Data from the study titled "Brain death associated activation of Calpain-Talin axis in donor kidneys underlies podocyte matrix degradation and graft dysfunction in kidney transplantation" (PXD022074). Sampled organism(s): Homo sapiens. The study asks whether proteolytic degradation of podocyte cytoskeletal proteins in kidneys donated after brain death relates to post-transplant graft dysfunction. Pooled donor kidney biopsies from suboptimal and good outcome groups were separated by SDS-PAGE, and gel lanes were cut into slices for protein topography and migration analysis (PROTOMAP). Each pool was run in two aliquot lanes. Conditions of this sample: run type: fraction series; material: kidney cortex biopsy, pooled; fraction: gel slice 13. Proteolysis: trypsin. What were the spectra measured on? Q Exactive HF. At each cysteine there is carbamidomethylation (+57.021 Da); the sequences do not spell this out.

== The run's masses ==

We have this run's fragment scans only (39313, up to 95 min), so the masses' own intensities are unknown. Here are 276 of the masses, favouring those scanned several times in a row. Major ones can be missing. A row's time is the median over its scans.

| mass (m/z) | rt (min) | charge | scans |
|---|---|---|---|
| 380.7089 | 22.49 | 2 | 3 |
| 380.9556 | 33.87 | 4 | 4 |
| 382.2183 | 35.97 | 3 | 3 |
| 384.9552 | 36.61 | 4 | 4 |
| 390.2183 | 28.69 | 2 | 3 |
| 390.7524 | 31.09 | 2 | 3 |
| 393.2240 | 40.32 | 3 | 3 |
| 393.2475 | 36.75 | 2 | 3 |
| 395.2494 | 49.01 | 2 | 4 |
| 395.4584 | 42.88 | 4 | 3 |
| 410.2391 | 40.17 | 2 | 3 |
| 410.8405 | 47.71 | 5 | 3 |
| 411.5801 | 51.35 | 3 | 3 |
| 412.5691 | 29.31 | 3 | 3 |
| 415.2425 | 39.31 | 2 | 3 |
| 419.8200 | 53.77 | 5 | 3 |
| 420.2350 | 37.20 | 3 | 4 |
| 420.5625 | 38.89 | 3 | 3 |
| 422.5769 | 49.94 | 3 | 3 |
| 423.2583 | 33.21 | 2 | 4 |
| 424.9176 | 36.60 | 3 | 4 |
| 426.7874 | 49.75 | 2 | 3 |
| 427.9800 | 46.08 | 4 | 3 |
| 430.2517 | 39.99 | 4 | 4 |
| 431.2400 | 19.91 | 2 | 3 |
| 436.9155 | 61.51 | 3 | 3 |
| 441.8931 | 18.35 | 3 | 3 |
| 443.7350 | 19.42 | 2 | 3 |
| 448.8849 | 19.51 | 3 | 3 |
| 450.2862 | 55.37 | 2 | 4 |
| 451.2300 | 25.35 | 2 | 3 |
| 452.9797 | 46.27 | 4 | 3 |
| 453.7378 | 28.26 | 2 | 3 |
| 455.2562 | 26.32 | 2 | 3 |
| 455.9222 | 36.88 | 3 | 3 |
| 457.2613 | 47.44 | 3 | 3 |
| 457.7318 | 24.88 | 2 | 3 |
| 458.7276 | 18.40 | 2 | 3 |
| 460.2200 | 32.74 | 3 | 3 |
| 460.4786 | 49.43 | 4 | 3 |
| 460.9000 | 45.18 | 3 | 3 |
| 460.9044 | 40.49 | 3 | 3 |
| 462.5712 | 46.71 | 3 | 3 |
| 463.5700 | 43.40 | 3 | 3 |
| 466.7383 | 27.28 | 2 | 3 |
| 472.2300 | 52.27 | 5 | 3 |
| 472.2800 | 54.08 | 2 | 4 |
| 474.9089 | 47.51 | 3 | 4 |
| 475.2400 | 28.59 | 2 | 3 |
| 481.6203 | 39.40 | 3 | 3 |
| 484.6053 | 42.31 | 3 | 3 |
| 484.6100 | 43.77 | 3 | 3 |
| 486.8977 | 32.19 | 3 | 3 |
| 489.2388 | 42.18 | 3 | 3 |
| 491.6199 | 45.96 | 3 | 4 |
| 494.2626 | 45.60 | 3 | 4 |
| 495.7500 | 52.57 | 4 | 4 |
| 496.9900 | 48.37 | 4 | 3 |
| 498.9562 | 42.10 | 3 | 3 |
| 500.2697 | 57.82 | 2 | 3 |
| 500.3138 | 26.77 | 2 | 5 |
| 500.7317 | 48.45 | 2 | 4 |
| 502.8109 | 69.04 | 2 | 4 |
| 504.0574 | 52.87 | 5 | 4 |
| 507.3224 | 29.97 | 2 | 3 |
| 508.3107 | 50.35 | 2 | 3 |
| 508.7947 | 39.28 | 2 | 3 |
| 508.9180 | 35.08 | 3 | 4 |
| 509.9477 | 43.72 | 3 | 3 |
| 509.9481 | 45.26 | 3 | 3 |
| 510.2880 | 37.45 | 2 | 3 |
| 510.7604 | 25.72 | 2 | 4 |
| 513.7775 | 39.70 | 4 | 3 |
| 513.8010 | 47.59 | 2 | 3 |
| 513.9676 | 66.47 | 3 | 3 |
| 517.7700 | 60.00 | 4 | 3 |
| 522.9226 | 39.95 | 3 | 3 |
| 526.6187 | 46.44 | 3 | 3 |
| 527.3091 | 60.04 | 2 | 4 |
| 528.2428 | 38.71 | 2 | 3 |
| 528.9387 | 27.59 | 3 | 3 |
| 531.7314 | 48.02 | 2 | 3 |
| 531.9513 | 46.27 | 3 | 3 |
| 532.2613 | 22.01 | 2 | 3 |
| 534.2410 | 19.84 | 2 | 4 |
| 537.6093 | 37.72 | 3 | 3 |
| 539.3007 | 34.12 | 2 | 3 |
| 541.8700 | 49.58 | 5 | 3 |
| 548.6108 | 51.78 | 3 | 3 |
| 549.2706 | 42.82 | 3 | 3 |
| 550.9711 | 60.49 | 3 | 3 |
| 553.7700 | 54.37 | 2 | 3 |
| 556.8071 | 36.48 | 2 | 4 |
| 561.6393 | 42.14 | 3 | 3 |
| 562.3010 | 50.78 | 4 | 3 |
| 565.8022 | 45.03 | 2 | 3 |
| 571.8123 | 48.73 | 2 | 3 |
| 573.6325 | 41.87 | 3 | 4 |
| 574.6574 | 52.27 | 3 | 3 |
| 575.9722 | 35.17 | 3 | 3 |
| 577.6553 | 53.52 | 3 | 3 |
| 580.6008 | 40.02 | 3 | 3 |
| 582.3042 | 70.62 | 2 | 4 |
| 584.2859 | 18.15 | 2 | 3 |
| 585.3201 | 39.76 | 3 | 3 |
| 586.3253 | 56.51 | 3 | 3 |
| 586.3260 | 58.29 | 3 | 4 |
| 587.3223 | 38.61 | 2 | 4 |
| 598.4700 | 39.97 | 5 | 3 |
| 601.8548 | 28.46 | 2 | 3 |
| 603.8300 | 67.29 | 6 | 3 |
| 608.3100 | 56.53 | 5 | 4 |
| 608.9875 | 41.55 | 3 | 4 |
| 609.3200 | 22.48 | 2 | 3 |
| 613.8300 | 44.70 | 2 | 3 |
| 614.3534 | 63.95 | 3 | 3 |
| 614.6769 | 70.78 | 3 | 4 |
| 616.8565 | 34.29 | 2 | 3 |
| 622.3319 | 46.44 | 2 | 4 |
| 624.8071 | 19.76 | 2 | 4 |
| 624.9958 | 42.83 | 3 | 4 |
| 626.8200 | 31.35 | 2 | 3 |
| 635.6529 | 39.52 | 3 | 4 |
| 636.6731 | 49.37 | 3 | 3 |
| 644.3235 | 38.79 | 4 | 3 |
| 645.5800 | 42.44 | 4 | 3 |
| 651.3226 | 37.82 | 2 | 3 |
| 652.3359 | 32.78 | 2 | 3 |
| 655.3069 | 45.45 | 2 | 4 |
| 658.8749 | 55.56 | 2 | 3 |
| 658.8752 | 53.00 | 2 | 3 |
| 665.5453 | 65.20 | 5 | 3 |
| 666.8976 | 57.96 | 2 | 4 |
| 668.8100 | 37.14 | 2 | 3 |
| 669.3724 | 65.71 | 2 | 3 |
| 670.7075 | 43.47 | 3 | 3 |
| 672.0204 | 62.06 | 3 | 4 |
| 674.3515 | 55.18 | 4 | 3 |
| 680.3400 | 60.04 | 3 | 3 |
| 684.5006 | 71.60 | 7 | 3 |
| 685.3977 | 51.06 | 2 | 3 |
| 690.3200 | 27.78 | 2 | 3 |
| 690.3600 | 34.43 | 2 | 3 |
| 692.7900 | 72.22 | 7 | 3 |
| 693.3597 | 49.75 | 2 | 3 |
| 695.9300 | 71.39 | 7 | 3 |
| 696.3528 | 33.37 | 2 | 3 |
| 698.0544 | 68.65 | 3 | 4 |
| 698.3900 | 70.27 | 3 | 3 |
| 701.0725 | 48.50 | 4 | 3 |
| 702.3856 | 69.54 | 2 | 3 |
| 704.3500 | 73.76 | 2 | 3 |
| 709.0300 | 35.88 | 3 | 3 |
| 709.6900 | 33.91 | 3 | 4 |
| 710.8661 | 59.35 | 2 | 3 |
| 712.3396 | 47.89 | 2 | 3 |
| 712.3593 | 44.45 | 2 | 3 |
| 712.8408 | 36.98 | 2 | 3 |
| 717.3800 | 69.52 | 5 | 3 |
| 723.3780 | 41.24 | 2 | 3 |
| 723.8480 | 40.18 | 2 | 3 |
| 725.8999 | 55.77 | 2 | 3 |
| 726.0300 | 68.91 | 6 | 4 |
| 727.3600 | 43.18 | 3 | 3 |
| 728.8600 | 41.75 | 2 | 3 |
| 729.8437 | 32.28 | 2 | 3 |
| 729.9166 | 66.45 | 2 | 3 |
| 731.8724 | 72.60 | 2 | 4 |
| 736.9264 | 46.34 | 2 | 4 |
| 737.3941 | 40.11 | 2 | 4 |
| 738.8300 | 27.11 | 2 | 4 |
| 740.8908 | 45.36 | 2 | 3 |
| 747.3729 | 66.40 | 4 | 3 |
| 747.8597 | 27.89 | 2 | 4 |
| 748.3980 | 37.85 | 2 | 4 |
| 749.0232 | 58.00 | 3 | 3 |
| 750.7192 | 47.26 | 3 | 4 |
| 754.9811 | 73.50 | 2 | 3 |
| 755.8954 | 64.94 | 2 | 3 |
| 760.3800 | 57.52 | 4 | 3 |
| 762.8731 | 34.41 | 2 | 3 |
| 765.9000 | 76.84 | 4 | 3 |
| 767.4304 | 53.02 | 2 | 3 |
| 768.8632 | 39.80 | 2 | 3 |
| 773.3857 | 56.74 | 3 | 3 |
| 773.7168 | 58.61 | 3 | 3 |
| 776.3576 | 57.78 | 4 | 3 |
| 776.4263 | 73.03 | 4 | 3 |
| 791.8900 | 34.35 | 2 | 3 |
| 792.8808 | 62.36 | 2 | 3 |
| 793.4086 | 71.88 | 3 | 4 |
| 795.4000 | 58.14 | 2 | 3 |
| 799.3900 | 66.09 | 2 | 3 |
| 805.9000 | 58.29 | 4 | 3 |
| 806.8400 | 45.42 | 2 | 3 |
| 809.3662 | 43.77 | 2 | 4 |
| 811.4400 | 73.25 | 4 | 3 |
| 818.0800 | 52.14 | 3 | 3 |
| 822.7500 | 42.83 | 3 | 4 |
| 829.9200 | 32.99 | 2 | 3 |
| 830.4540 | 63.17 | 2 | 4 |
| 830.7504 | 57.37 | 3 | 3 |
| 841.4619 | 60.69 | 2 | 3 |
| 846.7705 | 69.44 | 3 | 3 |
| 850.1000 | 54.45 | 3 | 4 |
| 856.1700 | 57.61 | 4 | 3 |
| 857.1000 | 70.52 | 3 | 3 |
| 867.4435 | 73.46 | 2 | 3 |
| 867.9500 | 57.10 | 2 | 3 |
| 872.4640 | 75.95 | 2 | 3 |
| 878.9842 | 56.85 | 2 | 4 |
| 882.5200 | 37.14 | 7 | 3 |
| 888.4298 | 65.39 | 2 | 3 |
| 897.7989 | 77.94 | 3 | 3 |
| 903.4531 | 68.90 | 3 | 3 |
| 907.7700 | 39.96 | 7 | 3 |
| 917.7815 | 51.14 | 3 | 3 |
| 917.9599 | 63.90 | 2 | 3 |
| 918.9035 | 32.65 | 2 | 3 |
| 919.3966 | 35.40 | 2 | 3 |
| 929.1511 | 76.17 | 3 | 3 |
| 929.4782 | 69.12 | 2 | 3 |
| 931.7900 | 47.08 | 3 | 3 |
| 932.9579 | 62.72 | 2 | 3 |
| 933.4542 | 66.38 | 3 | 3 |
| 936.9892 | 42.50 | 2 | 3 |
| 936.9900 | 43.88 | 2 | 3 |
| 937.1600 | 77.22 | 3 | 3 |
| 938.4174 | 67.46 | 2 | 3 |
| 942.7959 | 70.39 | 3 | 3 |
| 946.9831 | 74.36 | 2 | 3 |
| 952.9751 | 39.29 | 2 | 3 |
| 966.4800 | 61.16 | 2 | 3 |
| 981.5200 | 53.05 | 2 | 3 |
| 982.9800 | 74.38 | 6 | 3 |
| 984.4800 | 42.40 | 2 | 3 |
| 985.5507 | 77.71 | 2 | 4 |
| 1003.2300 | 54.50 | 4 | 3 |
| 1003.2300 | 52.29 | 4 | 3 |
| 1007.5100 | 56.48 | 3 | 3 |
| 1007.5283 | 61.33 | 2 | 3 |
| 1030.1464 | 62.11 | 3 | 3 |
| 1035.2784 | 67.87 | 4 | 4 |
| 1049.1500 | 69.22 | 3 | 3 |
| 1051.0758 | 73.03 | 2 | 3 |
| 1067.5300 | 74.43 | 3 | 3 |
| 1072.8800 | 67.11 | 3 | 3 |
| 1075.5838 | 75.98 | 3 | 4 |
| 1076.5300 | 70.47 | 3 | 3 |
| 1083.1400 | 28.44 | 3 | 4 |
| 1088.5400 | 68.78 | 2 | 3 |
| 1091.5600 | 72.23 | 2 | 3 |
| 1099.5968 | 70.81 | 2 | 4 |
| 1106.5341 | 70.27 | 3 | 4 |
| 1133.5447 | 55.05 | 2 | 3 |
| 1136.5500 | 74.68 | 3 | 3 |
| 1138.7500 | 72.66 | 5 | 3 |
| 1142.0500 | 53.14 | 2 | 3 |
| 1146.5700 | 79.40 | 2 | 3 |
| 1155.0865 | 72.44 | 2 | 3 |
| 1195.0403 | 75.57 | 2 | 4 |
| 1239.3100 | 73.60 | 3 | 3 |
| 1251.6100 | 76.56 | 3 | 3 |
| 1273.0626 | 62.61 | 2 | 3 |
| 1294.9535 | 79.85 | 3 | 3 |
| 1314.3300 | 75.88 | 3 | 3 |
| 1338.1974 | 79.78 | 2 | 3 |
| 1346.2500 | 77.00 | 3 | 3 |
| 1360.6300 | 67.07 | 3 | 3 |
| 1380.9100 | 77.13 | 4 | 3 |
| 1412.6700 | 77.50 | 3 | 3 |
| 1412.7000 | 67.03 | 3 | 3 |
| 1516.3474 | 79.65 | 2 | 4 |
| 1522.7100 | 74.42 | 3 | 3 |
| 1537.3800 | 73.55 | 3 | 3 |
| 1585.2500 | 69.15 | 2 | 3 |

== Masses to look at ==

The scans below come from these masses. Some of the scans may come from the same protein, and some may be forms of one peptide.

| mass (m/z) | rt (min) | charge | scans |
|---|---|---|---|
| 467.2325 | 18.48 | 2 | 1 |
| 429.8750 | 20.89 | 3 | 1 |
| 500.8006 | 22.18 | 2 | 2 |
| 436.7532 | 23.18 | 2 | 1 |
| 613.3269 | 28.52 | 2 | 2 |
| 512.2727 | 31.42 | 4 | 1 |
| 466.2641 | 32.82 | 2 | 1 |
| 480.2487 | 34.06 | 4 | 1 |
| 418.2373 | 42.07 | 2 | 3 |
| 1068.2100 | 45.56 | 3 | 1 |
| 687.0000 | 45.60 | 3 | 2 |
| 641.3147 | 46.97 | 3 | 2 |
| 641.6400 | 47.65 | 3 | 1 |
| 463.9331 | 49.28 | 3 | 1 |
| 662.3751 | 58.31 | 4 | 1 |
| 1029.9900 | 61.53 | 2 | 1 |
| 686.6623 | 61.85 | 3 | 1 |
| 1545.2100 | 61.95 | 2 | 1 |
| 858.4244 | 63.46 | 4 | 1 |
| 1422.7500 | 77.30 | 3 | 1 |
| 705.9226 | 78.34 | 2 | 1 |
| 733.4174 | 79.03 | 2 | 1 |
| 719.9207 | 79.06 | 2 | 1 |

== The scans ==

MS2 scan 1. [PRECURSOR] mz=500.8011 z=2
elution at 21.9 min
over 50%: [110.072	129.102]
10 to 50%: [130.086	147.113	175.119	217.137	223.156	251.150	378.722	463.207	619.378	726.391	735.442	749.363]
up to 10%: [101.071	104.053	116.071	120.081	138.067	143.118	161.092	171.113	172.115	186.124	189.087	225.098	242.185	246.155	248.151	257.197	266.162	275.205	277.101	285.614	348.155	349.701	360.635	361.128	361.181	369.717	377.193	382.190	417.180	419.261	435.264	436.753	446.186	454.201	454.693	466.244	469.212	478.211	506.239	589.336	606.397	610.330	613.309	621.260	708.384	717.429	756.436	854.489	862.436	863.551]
Interpreted peaks:
147.113,y1
275.205,y2
606.397,y5
735.442,y6
266.162,b2
466.244,b4
613.309,b5
726.391,b6
854.489,b7
129.102,y1-H2O
130.086,y1-NH3
257.197,y2-H2O
717.429,y6-H2O
248.151,b2-H2O
377.193,b3-H2O
708.384,b6-H2O
348.155,int(EAF)
110.072,immonium H
120.081,immonium F
Sequences that fit:
1. HKEAFLKK (99%)
Protein: Dihydrolipoyllysine-residue succinyltransferase component of 2-oxoglutarate dehydrogenase complex, mitochondrial (DLST, P36957)

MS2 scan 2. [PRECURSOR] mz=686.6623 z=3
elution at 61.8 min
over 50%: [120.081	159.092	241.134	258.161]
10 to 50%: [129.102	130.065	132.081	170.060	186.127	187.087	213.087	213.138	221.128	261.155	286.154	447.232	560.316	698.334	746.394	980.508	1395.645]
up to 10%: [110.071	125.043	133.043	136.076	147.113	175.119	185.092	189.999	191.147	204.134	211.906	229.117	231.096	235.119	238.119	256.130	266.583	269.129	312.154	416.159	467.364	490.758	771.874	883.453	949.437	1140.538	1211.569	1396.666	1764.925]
Interpreted peaks:
147.113,y1
204.134,y2
261.155,y3
447.232,y4
560.316,y5
746.394,y6
883.453,y7
980.508,y8
490.758,y8^2
1140.538,y9
1211.569,y10
1395.645,y12
698.334,y12^2
771.874,y13^2
286.154,b2
129.102,y1-H2O
258.161,a2
185.092,int(PS)
213.087,int(ET-H2O)
229.117,int(VE)
231.096,int(ET)
235.119,int(PH)
238.119,int(PSA-H2O)
256.130,int(PSA)
416.159,int(PSAC)
110.071,immonium H
120.081,immonium F
133.043,immonium C(cam)
159.092,immonium W
Sequences that fit:
1. WVETFPSACPHWLWGGK (99%)
Protein: Cytochrome P450 4A11 (CYP4A11, Q02928)

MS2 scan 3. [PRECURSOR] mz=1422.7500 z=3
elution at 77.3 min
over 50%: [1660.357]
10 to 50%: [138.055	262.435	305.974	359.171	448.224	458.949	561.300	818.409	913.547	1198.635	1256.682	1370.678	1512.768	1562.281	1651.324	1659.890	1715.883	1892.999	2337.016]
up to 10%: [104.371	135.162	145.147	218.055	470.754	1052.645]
Interpreted peaks:
913.547,y9
1198.635,y21^2
1659.890,y30^2
448.224,b5
561.300,b6
818.409,b8
1562.281,b28^2
359.171,b4-H2O
Sequences that fit:
1. ASAFALQEQPVVNAVIDDTTKEVVYRDYIDISVAVATPR as its M+2 isotope (50%)
2. ASAFALQEQPVVN[+0.9840]AVIDDTTKEVVYRDYIDISVAVATPR as its M+1 isotope (5%)
Deamidation and a 13C precursor both add about 1 Da.
Protein: Dihydrolipoyllysine-residue succinyltransferase component of 2-oxoglutarate dehydrogenase complex, mitochondrial (DLST, P36957), if the peptide is right

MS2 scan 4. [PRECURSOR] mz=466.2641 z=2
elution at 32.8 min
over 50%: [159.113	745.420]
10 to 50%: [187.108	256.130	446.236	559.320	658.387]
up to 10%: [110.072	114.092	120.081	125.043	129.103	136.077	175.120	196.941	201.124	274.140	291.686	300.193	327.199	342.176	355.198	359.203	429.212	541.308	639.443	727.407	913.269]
Interpreted peaks:
175.120,y1
359.203,y3
446.236,y4
559.320,y5
658.387,y6
745.420,y7
187.108,b2
274.140,b3
342.176,y3-NH3
429.212,y4-NH3
541.308,y5-H2O
727.407,y7-H2O
256.130,b3-H2O
355.198,b4-H2O
159.113,a2
201.124,int(LS)
300.193,int(SVL)
Sequences that fit:
1. SVSVLSPSR (99%)
Protein: Cytochrome P450 4A11 (CYP4A11, Q02928) (or a close relative)

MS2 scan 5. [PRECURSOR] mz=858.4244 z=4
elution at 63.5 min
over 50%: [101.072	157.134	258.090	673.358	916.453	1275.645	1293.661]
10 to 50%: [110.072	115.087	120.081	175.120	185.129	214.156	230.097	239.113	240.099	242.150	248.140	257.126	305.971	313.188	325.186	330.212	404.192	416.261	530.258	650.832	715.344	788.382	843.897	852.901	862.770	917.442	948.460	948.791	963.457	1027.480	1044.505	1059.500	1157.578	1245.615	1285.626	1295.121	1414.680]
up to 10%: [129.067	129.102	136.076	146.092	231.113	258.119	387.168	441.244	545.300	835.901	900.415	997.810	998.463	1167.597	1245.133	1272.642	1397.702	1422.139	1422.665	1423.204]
Interpreted peaks:
175.120,y1
416.261,y3
545.300,y4
673.358,y5
788.382,y6
916.453,y7
1044.505,y8
1157.578,y9
1414.680,y11
1245.133,y20^2
1293.661,y21^2
862.770,y21^3
948.460,y23^3
185.129,b2
313.188,b3
441.244,b4
1027.480,y8-NH3
157.134,a2
214.156,int(LQ-CO)
230.097,int(PC-CO)
242.150,int(LQ)
257.126,int(QQ)
258.090,int(PC)
404.192,int(QQF)
101.072,immonium Q
110.072,immonium H
120.081,immonium F
948.791,y23^3 isotope
Sequences that fit:
1. ALQQFPCPPSHWLFGHIQELQQDQELQR (99%)
Protein: Cytochrome P450 4A11 (CYP4A11, Q02928)

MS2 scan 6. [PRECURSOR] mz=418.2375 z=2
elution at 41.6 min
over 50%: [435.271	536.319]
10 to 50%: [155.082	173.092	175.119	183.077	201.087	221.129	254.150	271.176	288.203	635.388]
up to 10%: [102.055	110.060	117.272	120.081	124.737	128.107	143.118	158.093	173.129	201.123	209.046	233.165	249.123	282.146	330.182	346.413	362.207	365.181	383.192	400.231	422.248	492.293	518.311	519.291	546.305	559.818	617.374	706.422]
Interpreted peaks:
175.119,y1
288.203,y2
435.271,y3
536.319,y4
635.388,y5
706.422,y6
201.087,b2
158.093,y1-NH3
271.176,y2-NH3
518.311,y4-H2O
519.291,y4-NH3
617.374,y5-H2O
183.077,b2-H2O
282.146,b3-H2O
383.192,b4-H2O
102.055,a1
173.092,a2
173.129,int(VT-CO)
201.123,int(VT)
221.129,int(TF-CO)
249.123,int(TF)
362.207,int(TFL)
120.081,immonium F
Sequences that fit:
1. EAVTFLR (99%)
Protein: Dihydrolipoyllysine-residue succinyltransferase component of 2-oxoglutarate dehydrogenase complex, mitochondrial (DLST, P36957)

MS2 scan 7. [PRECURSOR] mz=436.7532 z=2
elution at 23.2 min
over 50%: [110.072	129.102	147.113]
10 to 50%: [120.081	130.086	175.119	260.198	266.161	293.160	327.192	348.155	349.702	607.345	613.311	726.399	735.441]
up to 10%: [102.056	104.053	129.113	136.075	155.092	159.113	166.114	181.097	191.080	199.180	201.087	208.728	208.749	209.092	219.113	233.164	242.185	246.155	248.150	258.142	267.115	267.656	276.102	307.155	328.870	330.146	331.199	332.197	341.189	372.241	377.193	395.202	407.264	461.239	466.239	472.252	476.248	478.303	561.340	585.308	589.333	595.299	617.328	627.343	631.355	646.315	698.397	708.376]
Relative to scan 1, the neutral mass is about 128.10 Da lighter. The peaks in common include that scan's b2, b4, b5, b6 and y1. Moved by the same mass: scan 1's y5 to 478.303 (y4 here), y6 to 607.345 (y5 here).
Interpreted peaks:
147.113,y1
260.198,y2
407.264,y3
478.303,y4
607.345,y5
735.441,y6
266.161,b2
395.202,b3
466.239,b4
613.311,b5
307.155,b5^2
726.399,b6
129.102,y1-H2O
130.086,y1-NH3
242.185,y2-H2O
589.333,y5-H2O
248.150,b2-H2O
377.193,b3-H2O
595.299,b5-H2O
708.376,b6-H2O
698.397,a6
201.087,int(EA)
219.113,int(AF)
330.146,int(EAF-H2O)
332.197,int(AFL)
348.155,int(EAF)
461.239,int(EAFL)
476.248,int(KEAF)
102.056,immonium E
110.072,immonium H
120.081,immonium F
Sequences that fit:
1. HKEAFLK (99%)
Protein: Dihydrolipoyllysine-residue succinyltransferase component of 2-oxoglutarate dehydrogenase complex, mitochondrial (DLST, P36957)

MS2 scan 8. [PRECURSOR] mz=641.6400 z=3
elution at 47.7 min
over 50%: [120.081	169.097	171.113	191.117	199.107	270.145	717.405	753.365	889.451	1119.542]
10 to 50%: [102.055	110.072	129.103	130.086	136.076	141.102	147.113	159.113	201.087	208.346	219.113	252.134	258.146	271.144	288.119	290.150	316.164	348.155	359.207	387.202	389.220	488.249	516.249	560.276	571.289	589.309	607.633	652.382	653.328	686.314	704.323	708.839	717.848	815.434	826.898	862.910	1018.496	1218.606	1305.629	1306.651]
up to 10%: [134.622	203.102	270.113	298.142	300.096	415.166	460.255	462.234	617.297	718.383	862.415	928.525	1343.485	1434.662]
Interpreted peaks:
147.113,y1
462.234,y3
717.405,y5
359.207,y5^2
889.451,y7
1018.496,y8
1119.542,y9
560.276,y9^2
1218.606,y10
1305.629,y11
653.328,y11^2
717.848,y12^2
753.365,y13^2
826.898,y14^2
862.415,y15^2
607.633,y16^3
199.107,b2
270.145,b3
488.249,b5
617.297,b6
704.323,b7
129.103,y1-H2O
130.086,y1-NH3
258.146,y2-H2O
708.839,y12-H2O^2
252.134,b3-H2O
686.314,b7-H2O
171.113,a2
460.255,a5
141.102,int(PA-CO)
169.097,int(PA)
191.117,int(AF-CO)
201.087,int(AE)
219.113,int(AF)
288.119,int(AES)
290.150,int(AFA)
316.164,int(PAF)
348.155,int(FAE)
387.202,int(PAFA)
102.055,immonium E
120.081,immonium F
862.910,y15^2 isotope
Sequences that fit:
1. TPAFAESVTEGDVRWEK as its M+1 isotope (90%)
Protein: Dihydrolipoyllysine-residue succinyltransferase component of 2-oxoglutarate dehydrogenase complex, mitochondrial (DLST, P36957)

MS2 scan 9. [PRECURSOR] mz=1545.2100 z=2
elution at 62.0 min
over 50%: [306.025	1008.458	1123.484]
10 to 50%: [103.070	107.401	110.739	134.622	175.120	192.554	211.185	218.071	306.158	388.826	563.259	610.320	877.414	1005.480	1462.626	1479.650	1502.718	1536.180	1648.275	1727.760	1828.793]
Interpreted peaks:
175.120,y1
306.158,y2
563.259,y4
877.414,y7
1008.458,y8
1123.484,y9
1479.650,y12
1727.760,y14
1828.793,y15
1462.626,y12-NH3
1536.180,prec-NH3^2
Sequences that fit:
1. LKEAQNTCAMLTTFNEIDMSNIQEMR as its M+1 isotope (50%)
2. LKEAQN[+0.9840]TCAMLTTFNEIDMSNIQEMR (30%)
3. LKEAQ[+0.9840]NTCAMLTTFNEIDMSNIQEMR (10%)
Deamidation and a 13C precursor both add about 1 Da.
Protein: Dihydrolipoyllysine-residue succinyltransferase component of 2-oxoglutarate dehydrogenase complex, mitochondrial (DLST, P36957)

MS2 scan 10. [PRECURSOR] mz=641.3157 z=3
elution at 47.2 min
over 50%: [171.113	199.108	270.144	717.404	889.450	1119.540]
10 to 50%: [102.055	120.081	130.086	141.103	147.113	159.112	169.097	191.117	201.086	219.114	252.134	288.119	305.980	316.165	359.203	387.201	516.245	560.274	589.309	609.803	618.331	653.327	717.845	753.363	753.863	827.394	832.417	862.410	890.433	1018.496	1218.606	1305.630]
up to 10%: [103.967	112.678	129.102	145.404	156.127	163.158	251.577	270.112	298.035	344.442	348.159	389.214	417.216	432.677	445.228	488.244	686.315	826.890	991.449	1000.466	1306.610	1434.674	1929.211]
Interpreted peaks:
147.113,y1
618.331,y4
717.404,y5
359.203,y5^2
832.417,y6
889.450,y7
445.228,y7^2
1018.496,y8
1119.540,y9
560.274,y9^2
1218.606,y10
609.803,y10^2
1305.630,y11
653.327,y11^2
1434.674,y12
717.845,y12^2
753.363,y13^2
826.890,y14^2
862.410,y15^2
199.108,b2
270.144,b3
417.216,b4
488.244,b5
129.102,y1-H2O
130.086,y1-NH3
1000.466,y8-H2O
252.134,b3-H2O
686.315,b7-H2O
171.113,a2
389.214,a4
141.103,int(PA-CO)
169.097,int(PA)
191.117,int(AF-CO)
201.086,int(AE)
219.114,int(AF)
288.119,int(AES)
316.165,int(PAF)
387.201,int(PAFA)
516.245,int(PAFAE)
102.055,immonium E
120.081,immonium F
827.394,y14^2 isotope
Sequences that fit:
1. TPAFAESVTEGDVRWEK (99%)
Protein: Dihydrolipoyllysine-residue succinyltransferase component of 2-oxoglutarate dehydrogenase complex, mitochondrial (DLST, P36957)

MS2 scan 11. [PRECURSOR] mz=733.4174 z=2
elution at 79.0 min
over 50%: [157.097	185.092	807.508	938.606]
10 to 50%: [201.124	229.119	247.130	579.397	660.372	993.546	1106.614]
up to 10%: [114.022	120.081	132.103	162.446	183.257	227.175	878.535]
Interpreted peaks:
132.103,y1
247.130,y2
938.606,y8
185.092,b2
993.546,b9
1106.614,b10
229.119,y2-H2O
157.097,a2
227.175,int(LL)
579.397,int(PRVLL)
Sequences that fit:
1. [+42.0106]-AAVEDPRVLLLDL (85%)
Protein: Dihydrolipoyllysine-residue succinyltransferase component of 2-oxoglutarate dehydrogenase complex, mitochondrial (DLST, P36957)

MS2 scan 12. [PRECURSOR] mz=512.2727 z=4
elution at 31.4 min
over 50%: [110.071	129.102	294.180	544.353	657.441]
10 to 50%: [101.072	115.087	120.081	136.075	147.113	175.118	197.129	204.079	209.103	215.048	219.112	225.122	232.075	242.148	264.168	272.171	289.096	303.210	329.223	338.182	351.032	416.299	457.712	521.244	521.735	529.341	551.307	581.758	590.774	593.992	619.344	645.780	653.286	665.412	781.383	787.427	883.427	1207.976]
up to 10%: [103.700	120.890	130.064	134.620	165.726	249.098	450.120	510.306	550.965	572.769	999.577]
Interpreted peaks:
147.113,y1
303.210,y2
416.299,y3
544.353,y4
657.441,y5
329.223,y5^2
999.577,y8
619.344,y10^2
787.427,y13^2
232.075,b2
581.758,b10^2
645.780,b11^2
129.102,y1-H2O
264.168,y4-NH3^2
204.079,a2
209.103,int(AH)
242.148,int(QL)
289.096,int(CQ)
101.072,immonium Q
110.071,immonium H
Sequences that fit:
1. ACQLAHQHTDQVIQLRK (99%)
Protein: Cytochrome P450 4A11 (CYP4A11, Q02928) (or a close relative)

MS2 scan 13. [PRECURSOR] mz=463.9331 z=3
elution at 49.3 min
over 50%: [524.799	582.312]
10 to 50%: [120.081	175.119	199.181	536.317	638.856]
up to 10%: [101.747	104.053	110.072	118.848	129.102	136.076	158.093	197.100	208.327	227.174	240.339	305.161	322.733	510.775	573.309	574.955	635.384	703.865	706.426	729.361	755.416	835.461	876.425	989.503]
Against scan 6, this peptide measures about 554.32 Da heavier. Recurring here: that scan's y1, y4, y5 and y6. Moved by the same mass: scan 6's b2 to 755.416 (b7 here).
Interpreted peaks:
175.119,y1
536.317,y4
635.384,y5
706.426,y6
835.461,y7
524.799,y9^2
582.312,y10^2
638.856,y11^2
227.174,b2
755.416,b7
158.093,y1-NH3
573.309,y10-H2O^2
199.181,a2
120.081,immonium F
Sequences that fit:
1. LIDGREAVTFLR (99%)
Protein: Dihydrolipoyllysine-residue succinyltransferase component of 2-oxoglutarate dehydrogenase complex, mitochondrial (DLST, P36957)

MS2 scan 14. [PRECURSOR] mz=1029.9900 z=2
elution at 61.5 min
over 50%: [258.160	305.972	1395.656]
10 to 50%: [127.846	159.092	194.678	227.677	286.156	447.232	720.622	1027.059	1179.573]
Interpreted peaks:
447.232,y4
1395.656,y12
286.156,b2
258.160,a2
159.092,immonium W
Sequences that fit:
1. WVETFPSACPHWLWGGK as its M+1 isotope (60%)
Protein: Cytochrome P450 4A11 (CYP4A11, Q02928), if the peptide is right

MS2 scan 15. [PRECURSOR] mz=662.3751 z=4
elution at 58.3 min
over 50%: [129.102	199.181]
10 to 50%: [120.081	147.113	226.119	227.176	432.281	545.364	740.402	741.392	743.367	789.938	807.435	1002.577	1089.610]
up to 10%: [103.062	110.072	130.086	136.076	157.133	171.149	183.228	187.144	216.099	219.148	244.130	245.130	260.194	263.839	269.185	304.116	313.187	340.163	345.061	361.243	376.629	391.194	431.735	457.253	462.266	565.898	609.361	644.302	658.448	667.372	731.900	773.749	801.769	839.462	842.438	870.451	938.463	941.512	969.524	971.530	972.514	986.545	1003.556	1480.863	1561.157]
Interpreted peaks:
147.113,y1
260.194,y2
361.243,y3
432.281,y4
545.364,y5
658.448,y6
1002.577,y9
1089.610,y10
609.361,y11^2
740.402,y13^2
789.938,y14^2
839.462,y15^2
773.749,y22^3
807.435,y23^3
227.176,b2
870.451,b9
969.524,b10
129.102,y1-H2O
130.086,y1-NH3
731.900,y13-NH3^2
199.181,a2
216.099,int(TGG)
244.130,int(DK)
313.187,int(NVV)
391.194,int(FDK)
120.081,immonium F
Sequences that fit:
1. ILTGGADKNVVVFDKSSEQILATLK (99%)
Protein: Pre-mRNA-processing factor 19 (PRPF19, Q9UMS4)

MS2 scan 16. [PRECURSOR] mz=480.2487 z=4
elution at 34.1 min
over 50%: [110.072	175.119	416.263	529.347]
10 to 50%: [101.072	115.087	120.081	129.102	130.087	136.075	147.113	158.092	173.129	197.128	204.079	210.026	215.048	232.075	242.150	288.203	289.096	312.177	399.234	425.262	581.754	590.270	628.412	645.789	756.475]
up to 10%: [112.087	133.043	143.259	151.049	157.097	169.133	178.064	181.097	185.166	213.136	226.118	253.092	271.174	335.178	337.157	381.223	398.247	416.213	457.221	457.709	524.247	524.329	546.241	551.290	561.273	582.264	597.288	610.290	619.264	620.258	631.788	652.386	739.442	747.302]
Relative to scan 12, this peptide measures about 128.10 Da lighter. Shared peaks include scan 12's b2, b10^2 and b11^2. Moved by the same mass: scan 12's y2 to 175.119 (y1 here), y3 to 288.203 (y2 here), y4 to 416.263 (y3 here), y5 to 529.347 (y4 here).
Interpreted peaks:
175.119,y1
288.203,y2
416.263,y3
529.347,y4
628.412,y5
756.475,y6
232.075,b2
524.247,b9^2
581.754,b10^2
645.789,b11^2
158.092,y1-NH3
271.174,y2-NH3
399.234,y3-NH3
739.442,y6-NH3
204.079,a2
242.150,int(QL)
289.096,int(CQ)
101.072,immonium Q
110.072,immonium H
112.087,immonium R-NH3
133.043,immonium C(cam)
Sequences that fit:
1. ACQLAHQHTDQVIQLR (99%)
Protein: Cytochrome P450 4A11 (CYP4A11, Q02928) (or a close relative)

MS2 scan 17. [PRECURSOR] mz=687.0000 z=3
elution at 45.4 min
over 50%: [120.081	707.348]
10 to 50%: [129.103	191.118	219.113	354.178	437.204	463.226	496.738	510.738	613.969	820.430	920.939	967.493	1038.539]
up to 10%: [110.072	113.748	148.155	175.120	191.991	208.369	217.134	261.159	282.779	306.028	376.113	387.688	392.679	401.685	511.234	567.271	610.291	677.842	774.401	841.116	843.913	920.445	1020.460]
Interpreted peaks:
175.120,y1
463.226,y5
610.291,y6
707.348,y7
354.178,y7^2
820.430,y8
967.493,y9
1038.539,y10
920.445,y18^2
613.969,y18^3
219.113,b2
1020.460,b10
510.738,b10^2
191.118,a2
261.159,int(FL)
110.072,immonium H
120.081,immonium F
920.939,y18^2 isotope
Sequences that fit:
1. FAPGSAQHSHAFLPFSGGSR as its M+1 isotope (55%)
2. FAPGSAQ[+0.9840]HSHAFLPFSGGSR (30%)
Deamidation and a 13C precursor both add about 1 Da.
Protein: Cytochrome P450 4A11 (CYP4A11, Q02928) (or a close relative)

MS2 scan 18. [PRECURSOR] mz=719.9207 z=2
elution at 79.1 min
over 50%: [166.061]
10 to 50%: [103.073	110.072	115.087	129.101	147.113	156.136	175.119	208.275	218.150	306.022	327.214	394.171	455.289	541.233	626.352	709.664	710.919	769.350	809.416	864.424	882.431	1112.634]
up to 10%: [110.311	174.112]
Interpreted peaks:
147.113,y1
218.150,y2
166.061,b1
394.171,b3
541.233,b4
769.350,b6
882.431,b7
129.101,y1-H2O
864.424,b7-H2O
710.919,prec-H2O^2
110.072,immonium H
Sequences that fit:
1. [+27.9949]-HLDFLDILLLAK (90%)
Protein: Cytochrome P450 4A11 (CYP4A11, Q02928) (or a close relative)

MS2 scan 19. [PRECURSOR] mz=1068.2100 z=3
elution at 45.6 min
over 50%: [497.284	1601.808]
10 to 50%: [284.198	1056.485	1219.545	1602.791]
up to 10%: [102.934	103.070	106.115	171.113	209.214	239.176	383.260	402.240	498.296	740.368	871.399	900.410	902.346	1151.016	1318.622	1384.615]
Interpreted peaks: nothing assigned
Sequences that fit: unassigned

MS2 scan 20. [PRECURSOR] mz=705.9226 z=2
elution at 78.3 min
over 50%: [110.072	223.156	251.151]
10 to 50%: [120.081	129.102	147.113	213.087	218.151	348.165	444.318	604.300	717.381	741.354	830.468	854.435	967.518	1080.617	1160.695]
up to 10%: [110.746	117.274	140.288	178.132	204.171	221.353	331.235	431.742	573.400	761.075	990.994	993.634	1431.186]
Against scan 18, the neutral mass is about 28.00 Da lighter. Shared peaks include that scan's y1 and y2. Shifted by that mass: that scan's b6 to 741.354, b7 to 854.435.
Interpreted peaks:
147.113,y1
218.151,y2
331.235,y3
444.318,y4
1160.695,y10
251.151,b2
741.354,b6
854.435,b7
967.518,b8
1080.617,b9
129.102,y1-H2O
348.165,b3-H2O
223.156,a2
110.072,immonium H
120.081,immonium F
Sequences that fit:
1. HLDFLDILLLAK (99%)
Protein: Cytochrome P450 4A11 (CYP4A11, Q02928) (or a close relative)

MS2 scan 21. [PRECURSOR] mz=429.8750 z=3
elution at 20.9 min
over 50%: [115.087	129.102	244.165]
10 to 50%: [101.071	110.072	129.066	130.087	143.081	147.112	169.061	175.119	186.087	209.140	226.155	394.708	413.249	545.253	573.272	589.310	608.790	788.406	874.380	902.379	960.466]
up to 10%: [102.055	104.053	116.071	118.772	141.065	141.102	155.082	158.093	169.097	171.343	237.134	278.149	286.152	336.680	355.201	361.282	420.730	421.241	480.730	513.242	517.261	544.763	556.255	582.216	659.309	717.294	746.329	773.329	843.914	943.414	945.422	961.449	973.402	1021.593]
Interpreted peaks:
147.112,y1
244.165,y2
788.406,y6
394.708,y6^2
480.730,y8^2
544.763,y9^2
573.272,y10^2
608.790,y11^2
143.081,b2
129.102,y1-H2O
130.087,y1-NH3
226.155,y2-H2O
355.201,y3-H2O
115.087,a2
129.066,int(AG)
158.093,int(GQ-CO)
186.087,int(GQ)
545.253,int(MRQE)
101.071,immonium Q
102.055,immonium E
104.053,immonium M
Sequences that fit:
1. AAGQGDMRQEPK (99%)
Protein: High mobility group nucleosome-binding domain-containing protein 5 (HMGN5, P82970)

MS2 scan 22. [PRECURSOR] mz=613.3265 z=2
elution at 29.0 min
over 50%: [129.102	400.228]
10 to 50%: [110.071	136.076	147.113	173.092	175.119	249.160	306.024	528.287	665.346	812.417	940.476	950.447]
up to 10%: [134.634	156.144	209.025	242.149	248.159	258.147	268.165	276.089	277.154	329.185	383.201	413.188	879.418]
Interpreted peaks:
175.119,y1
400.228,y3
528.287,y4
665.346,y5
812.417,y6
940.476,y7
173.092,b2
383.201,y3-NH3
268.165,b3-H2O
242.149,int(IQ)
110.071,immonium H
Sequences that fit:
1. ATIQFHQPQR (99%)
Protein: Ribosomal oxygenase 2 (RIOX2, Q8IUF8)

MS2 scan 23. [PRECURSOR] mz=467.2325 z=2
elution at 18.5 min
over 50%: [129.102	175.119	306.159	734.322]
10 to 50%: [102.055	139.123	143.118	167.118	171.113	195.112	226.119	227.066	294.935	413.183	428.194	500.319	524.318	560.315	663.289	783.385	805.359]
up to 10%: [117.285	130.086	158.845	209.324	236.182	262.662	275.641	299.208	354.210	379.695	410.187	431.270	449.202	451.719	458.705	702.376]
Interpreted peaks:
175.119,y1
306.159,y2
663.289,y6
734.322,y7
805.359,y8
Sequences that fit:
1. KAAGQGDMR (99%)
Protein: High mobility group nucleosome-binding domain-containing protein 5 (HMGN5, P82970)

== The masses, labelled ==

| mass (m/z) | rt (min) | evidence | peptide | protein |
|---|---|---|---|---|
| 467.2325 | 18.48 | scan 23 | KAAGQGDMR | HMGN5 |
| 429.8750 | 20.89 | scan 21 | AAGQGDMRQEPK | HMGN5 |
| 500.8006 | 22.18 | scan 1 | HKEAFLKK | DLST |
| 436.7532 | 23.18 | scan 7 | HKEAFLK | DLST |
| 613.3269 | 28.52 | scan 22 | ATIQFHQPQR | RIOX2 |
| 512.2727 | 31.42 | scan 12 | ACQLAHQHTDQVIQLRK | CYP4A11 (or a close relative) |
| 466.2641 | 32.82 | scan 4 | SVSVLSPSR | CYP4A11 (or a close relative) |
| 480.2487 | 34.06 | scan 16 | ACQLAHQHTDQVIQLR | CYP4A11 (or a close relative) |
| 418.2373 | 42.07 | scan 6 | EAVTFLR | DLST |
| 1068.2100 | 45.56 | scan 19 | unassigned | - |
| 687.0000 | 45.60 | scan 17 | FAPGSAQHSHAFLPFSGGSR as its M+1 isotope (uncertain) | CYP4A11 (or a close relative) |
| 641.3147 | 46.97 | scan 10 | TPAFAESVTEGDVRWEK | DLST |
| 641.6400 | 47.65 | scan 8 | TPAFAESVTEGDVRWEK as its M+1 isotope | DLST |
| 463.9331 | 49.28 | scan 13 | LIDGREAVTFLR | DLST |
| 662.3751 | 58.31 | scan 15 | ILTGGADKNVVVFDKSSEQILATLK | PRPF19 |
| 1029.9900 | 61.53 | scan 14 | WVETFPSACPHWLWGGK as its M+1 isotope (uncertain) | CYP4A11, if the peptide is right |
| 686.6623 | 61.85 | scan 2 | WVETFPSACPHWLWGGK | CYP4A11 |
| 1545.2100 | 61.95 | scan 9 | LKEAQNTCAMLTTFNEIDMSNIQEMR as its M+1 isotope (uncertain) | DLST |
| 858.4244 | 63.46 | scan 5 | ALQQFPCPPSHWLFGHIQELQQDQELQR | CYP4A11 |
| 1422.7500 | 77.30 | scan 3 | ASAFALQEQPVVNAVIDDTTKEVVYRDYIDISVAVATPR as its M+2 isotope (uncertain) | DLST, if the peptide is right |
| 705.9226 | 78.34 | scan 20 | HLDFLDILLLAK | CYP4A11 (or a close relative) |
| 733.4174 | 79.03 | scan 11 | [+42.0106]-AAVEDPRVLLLDL | DLST |
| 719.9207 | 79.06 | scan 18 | [+27.9949]-HLDFLDILLLAK | CYP4A11 (or a close relative) |

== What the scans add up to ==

- Scans 1, 6, 7, 8, 9, 10, 11 and 13: 7 peptides of Dihydrolipoyllysine-residue succinyltransferase component of 2-oxoglutarate dehydrogenase complex, mitochondrial (DLST, P36957). These scans cover residues 75-91, 238-263, 266-273, 426-437 and 441-453 of its 453 residues. Scan 3 may belong here too.
- Scans 2, 4, 5, 12, 16, 17, 18 and 20: 7 peptides of Cytochrome P450 4A11 (CYP4A11, Q02928). These scans cover residues 2-10, 47-74, 78-94, 255-271, 288-299 and 436-455 of its 519 residues. 5 of the peptides could also come from a close relative. Scan 14 may belong here too.
- Scans 21 and 23: 2 peptides of High mobility group nucleosome-binding domain-containing protein 5 (HMGN5, P82970). These scans cover residues 5-17 of its 282 residues.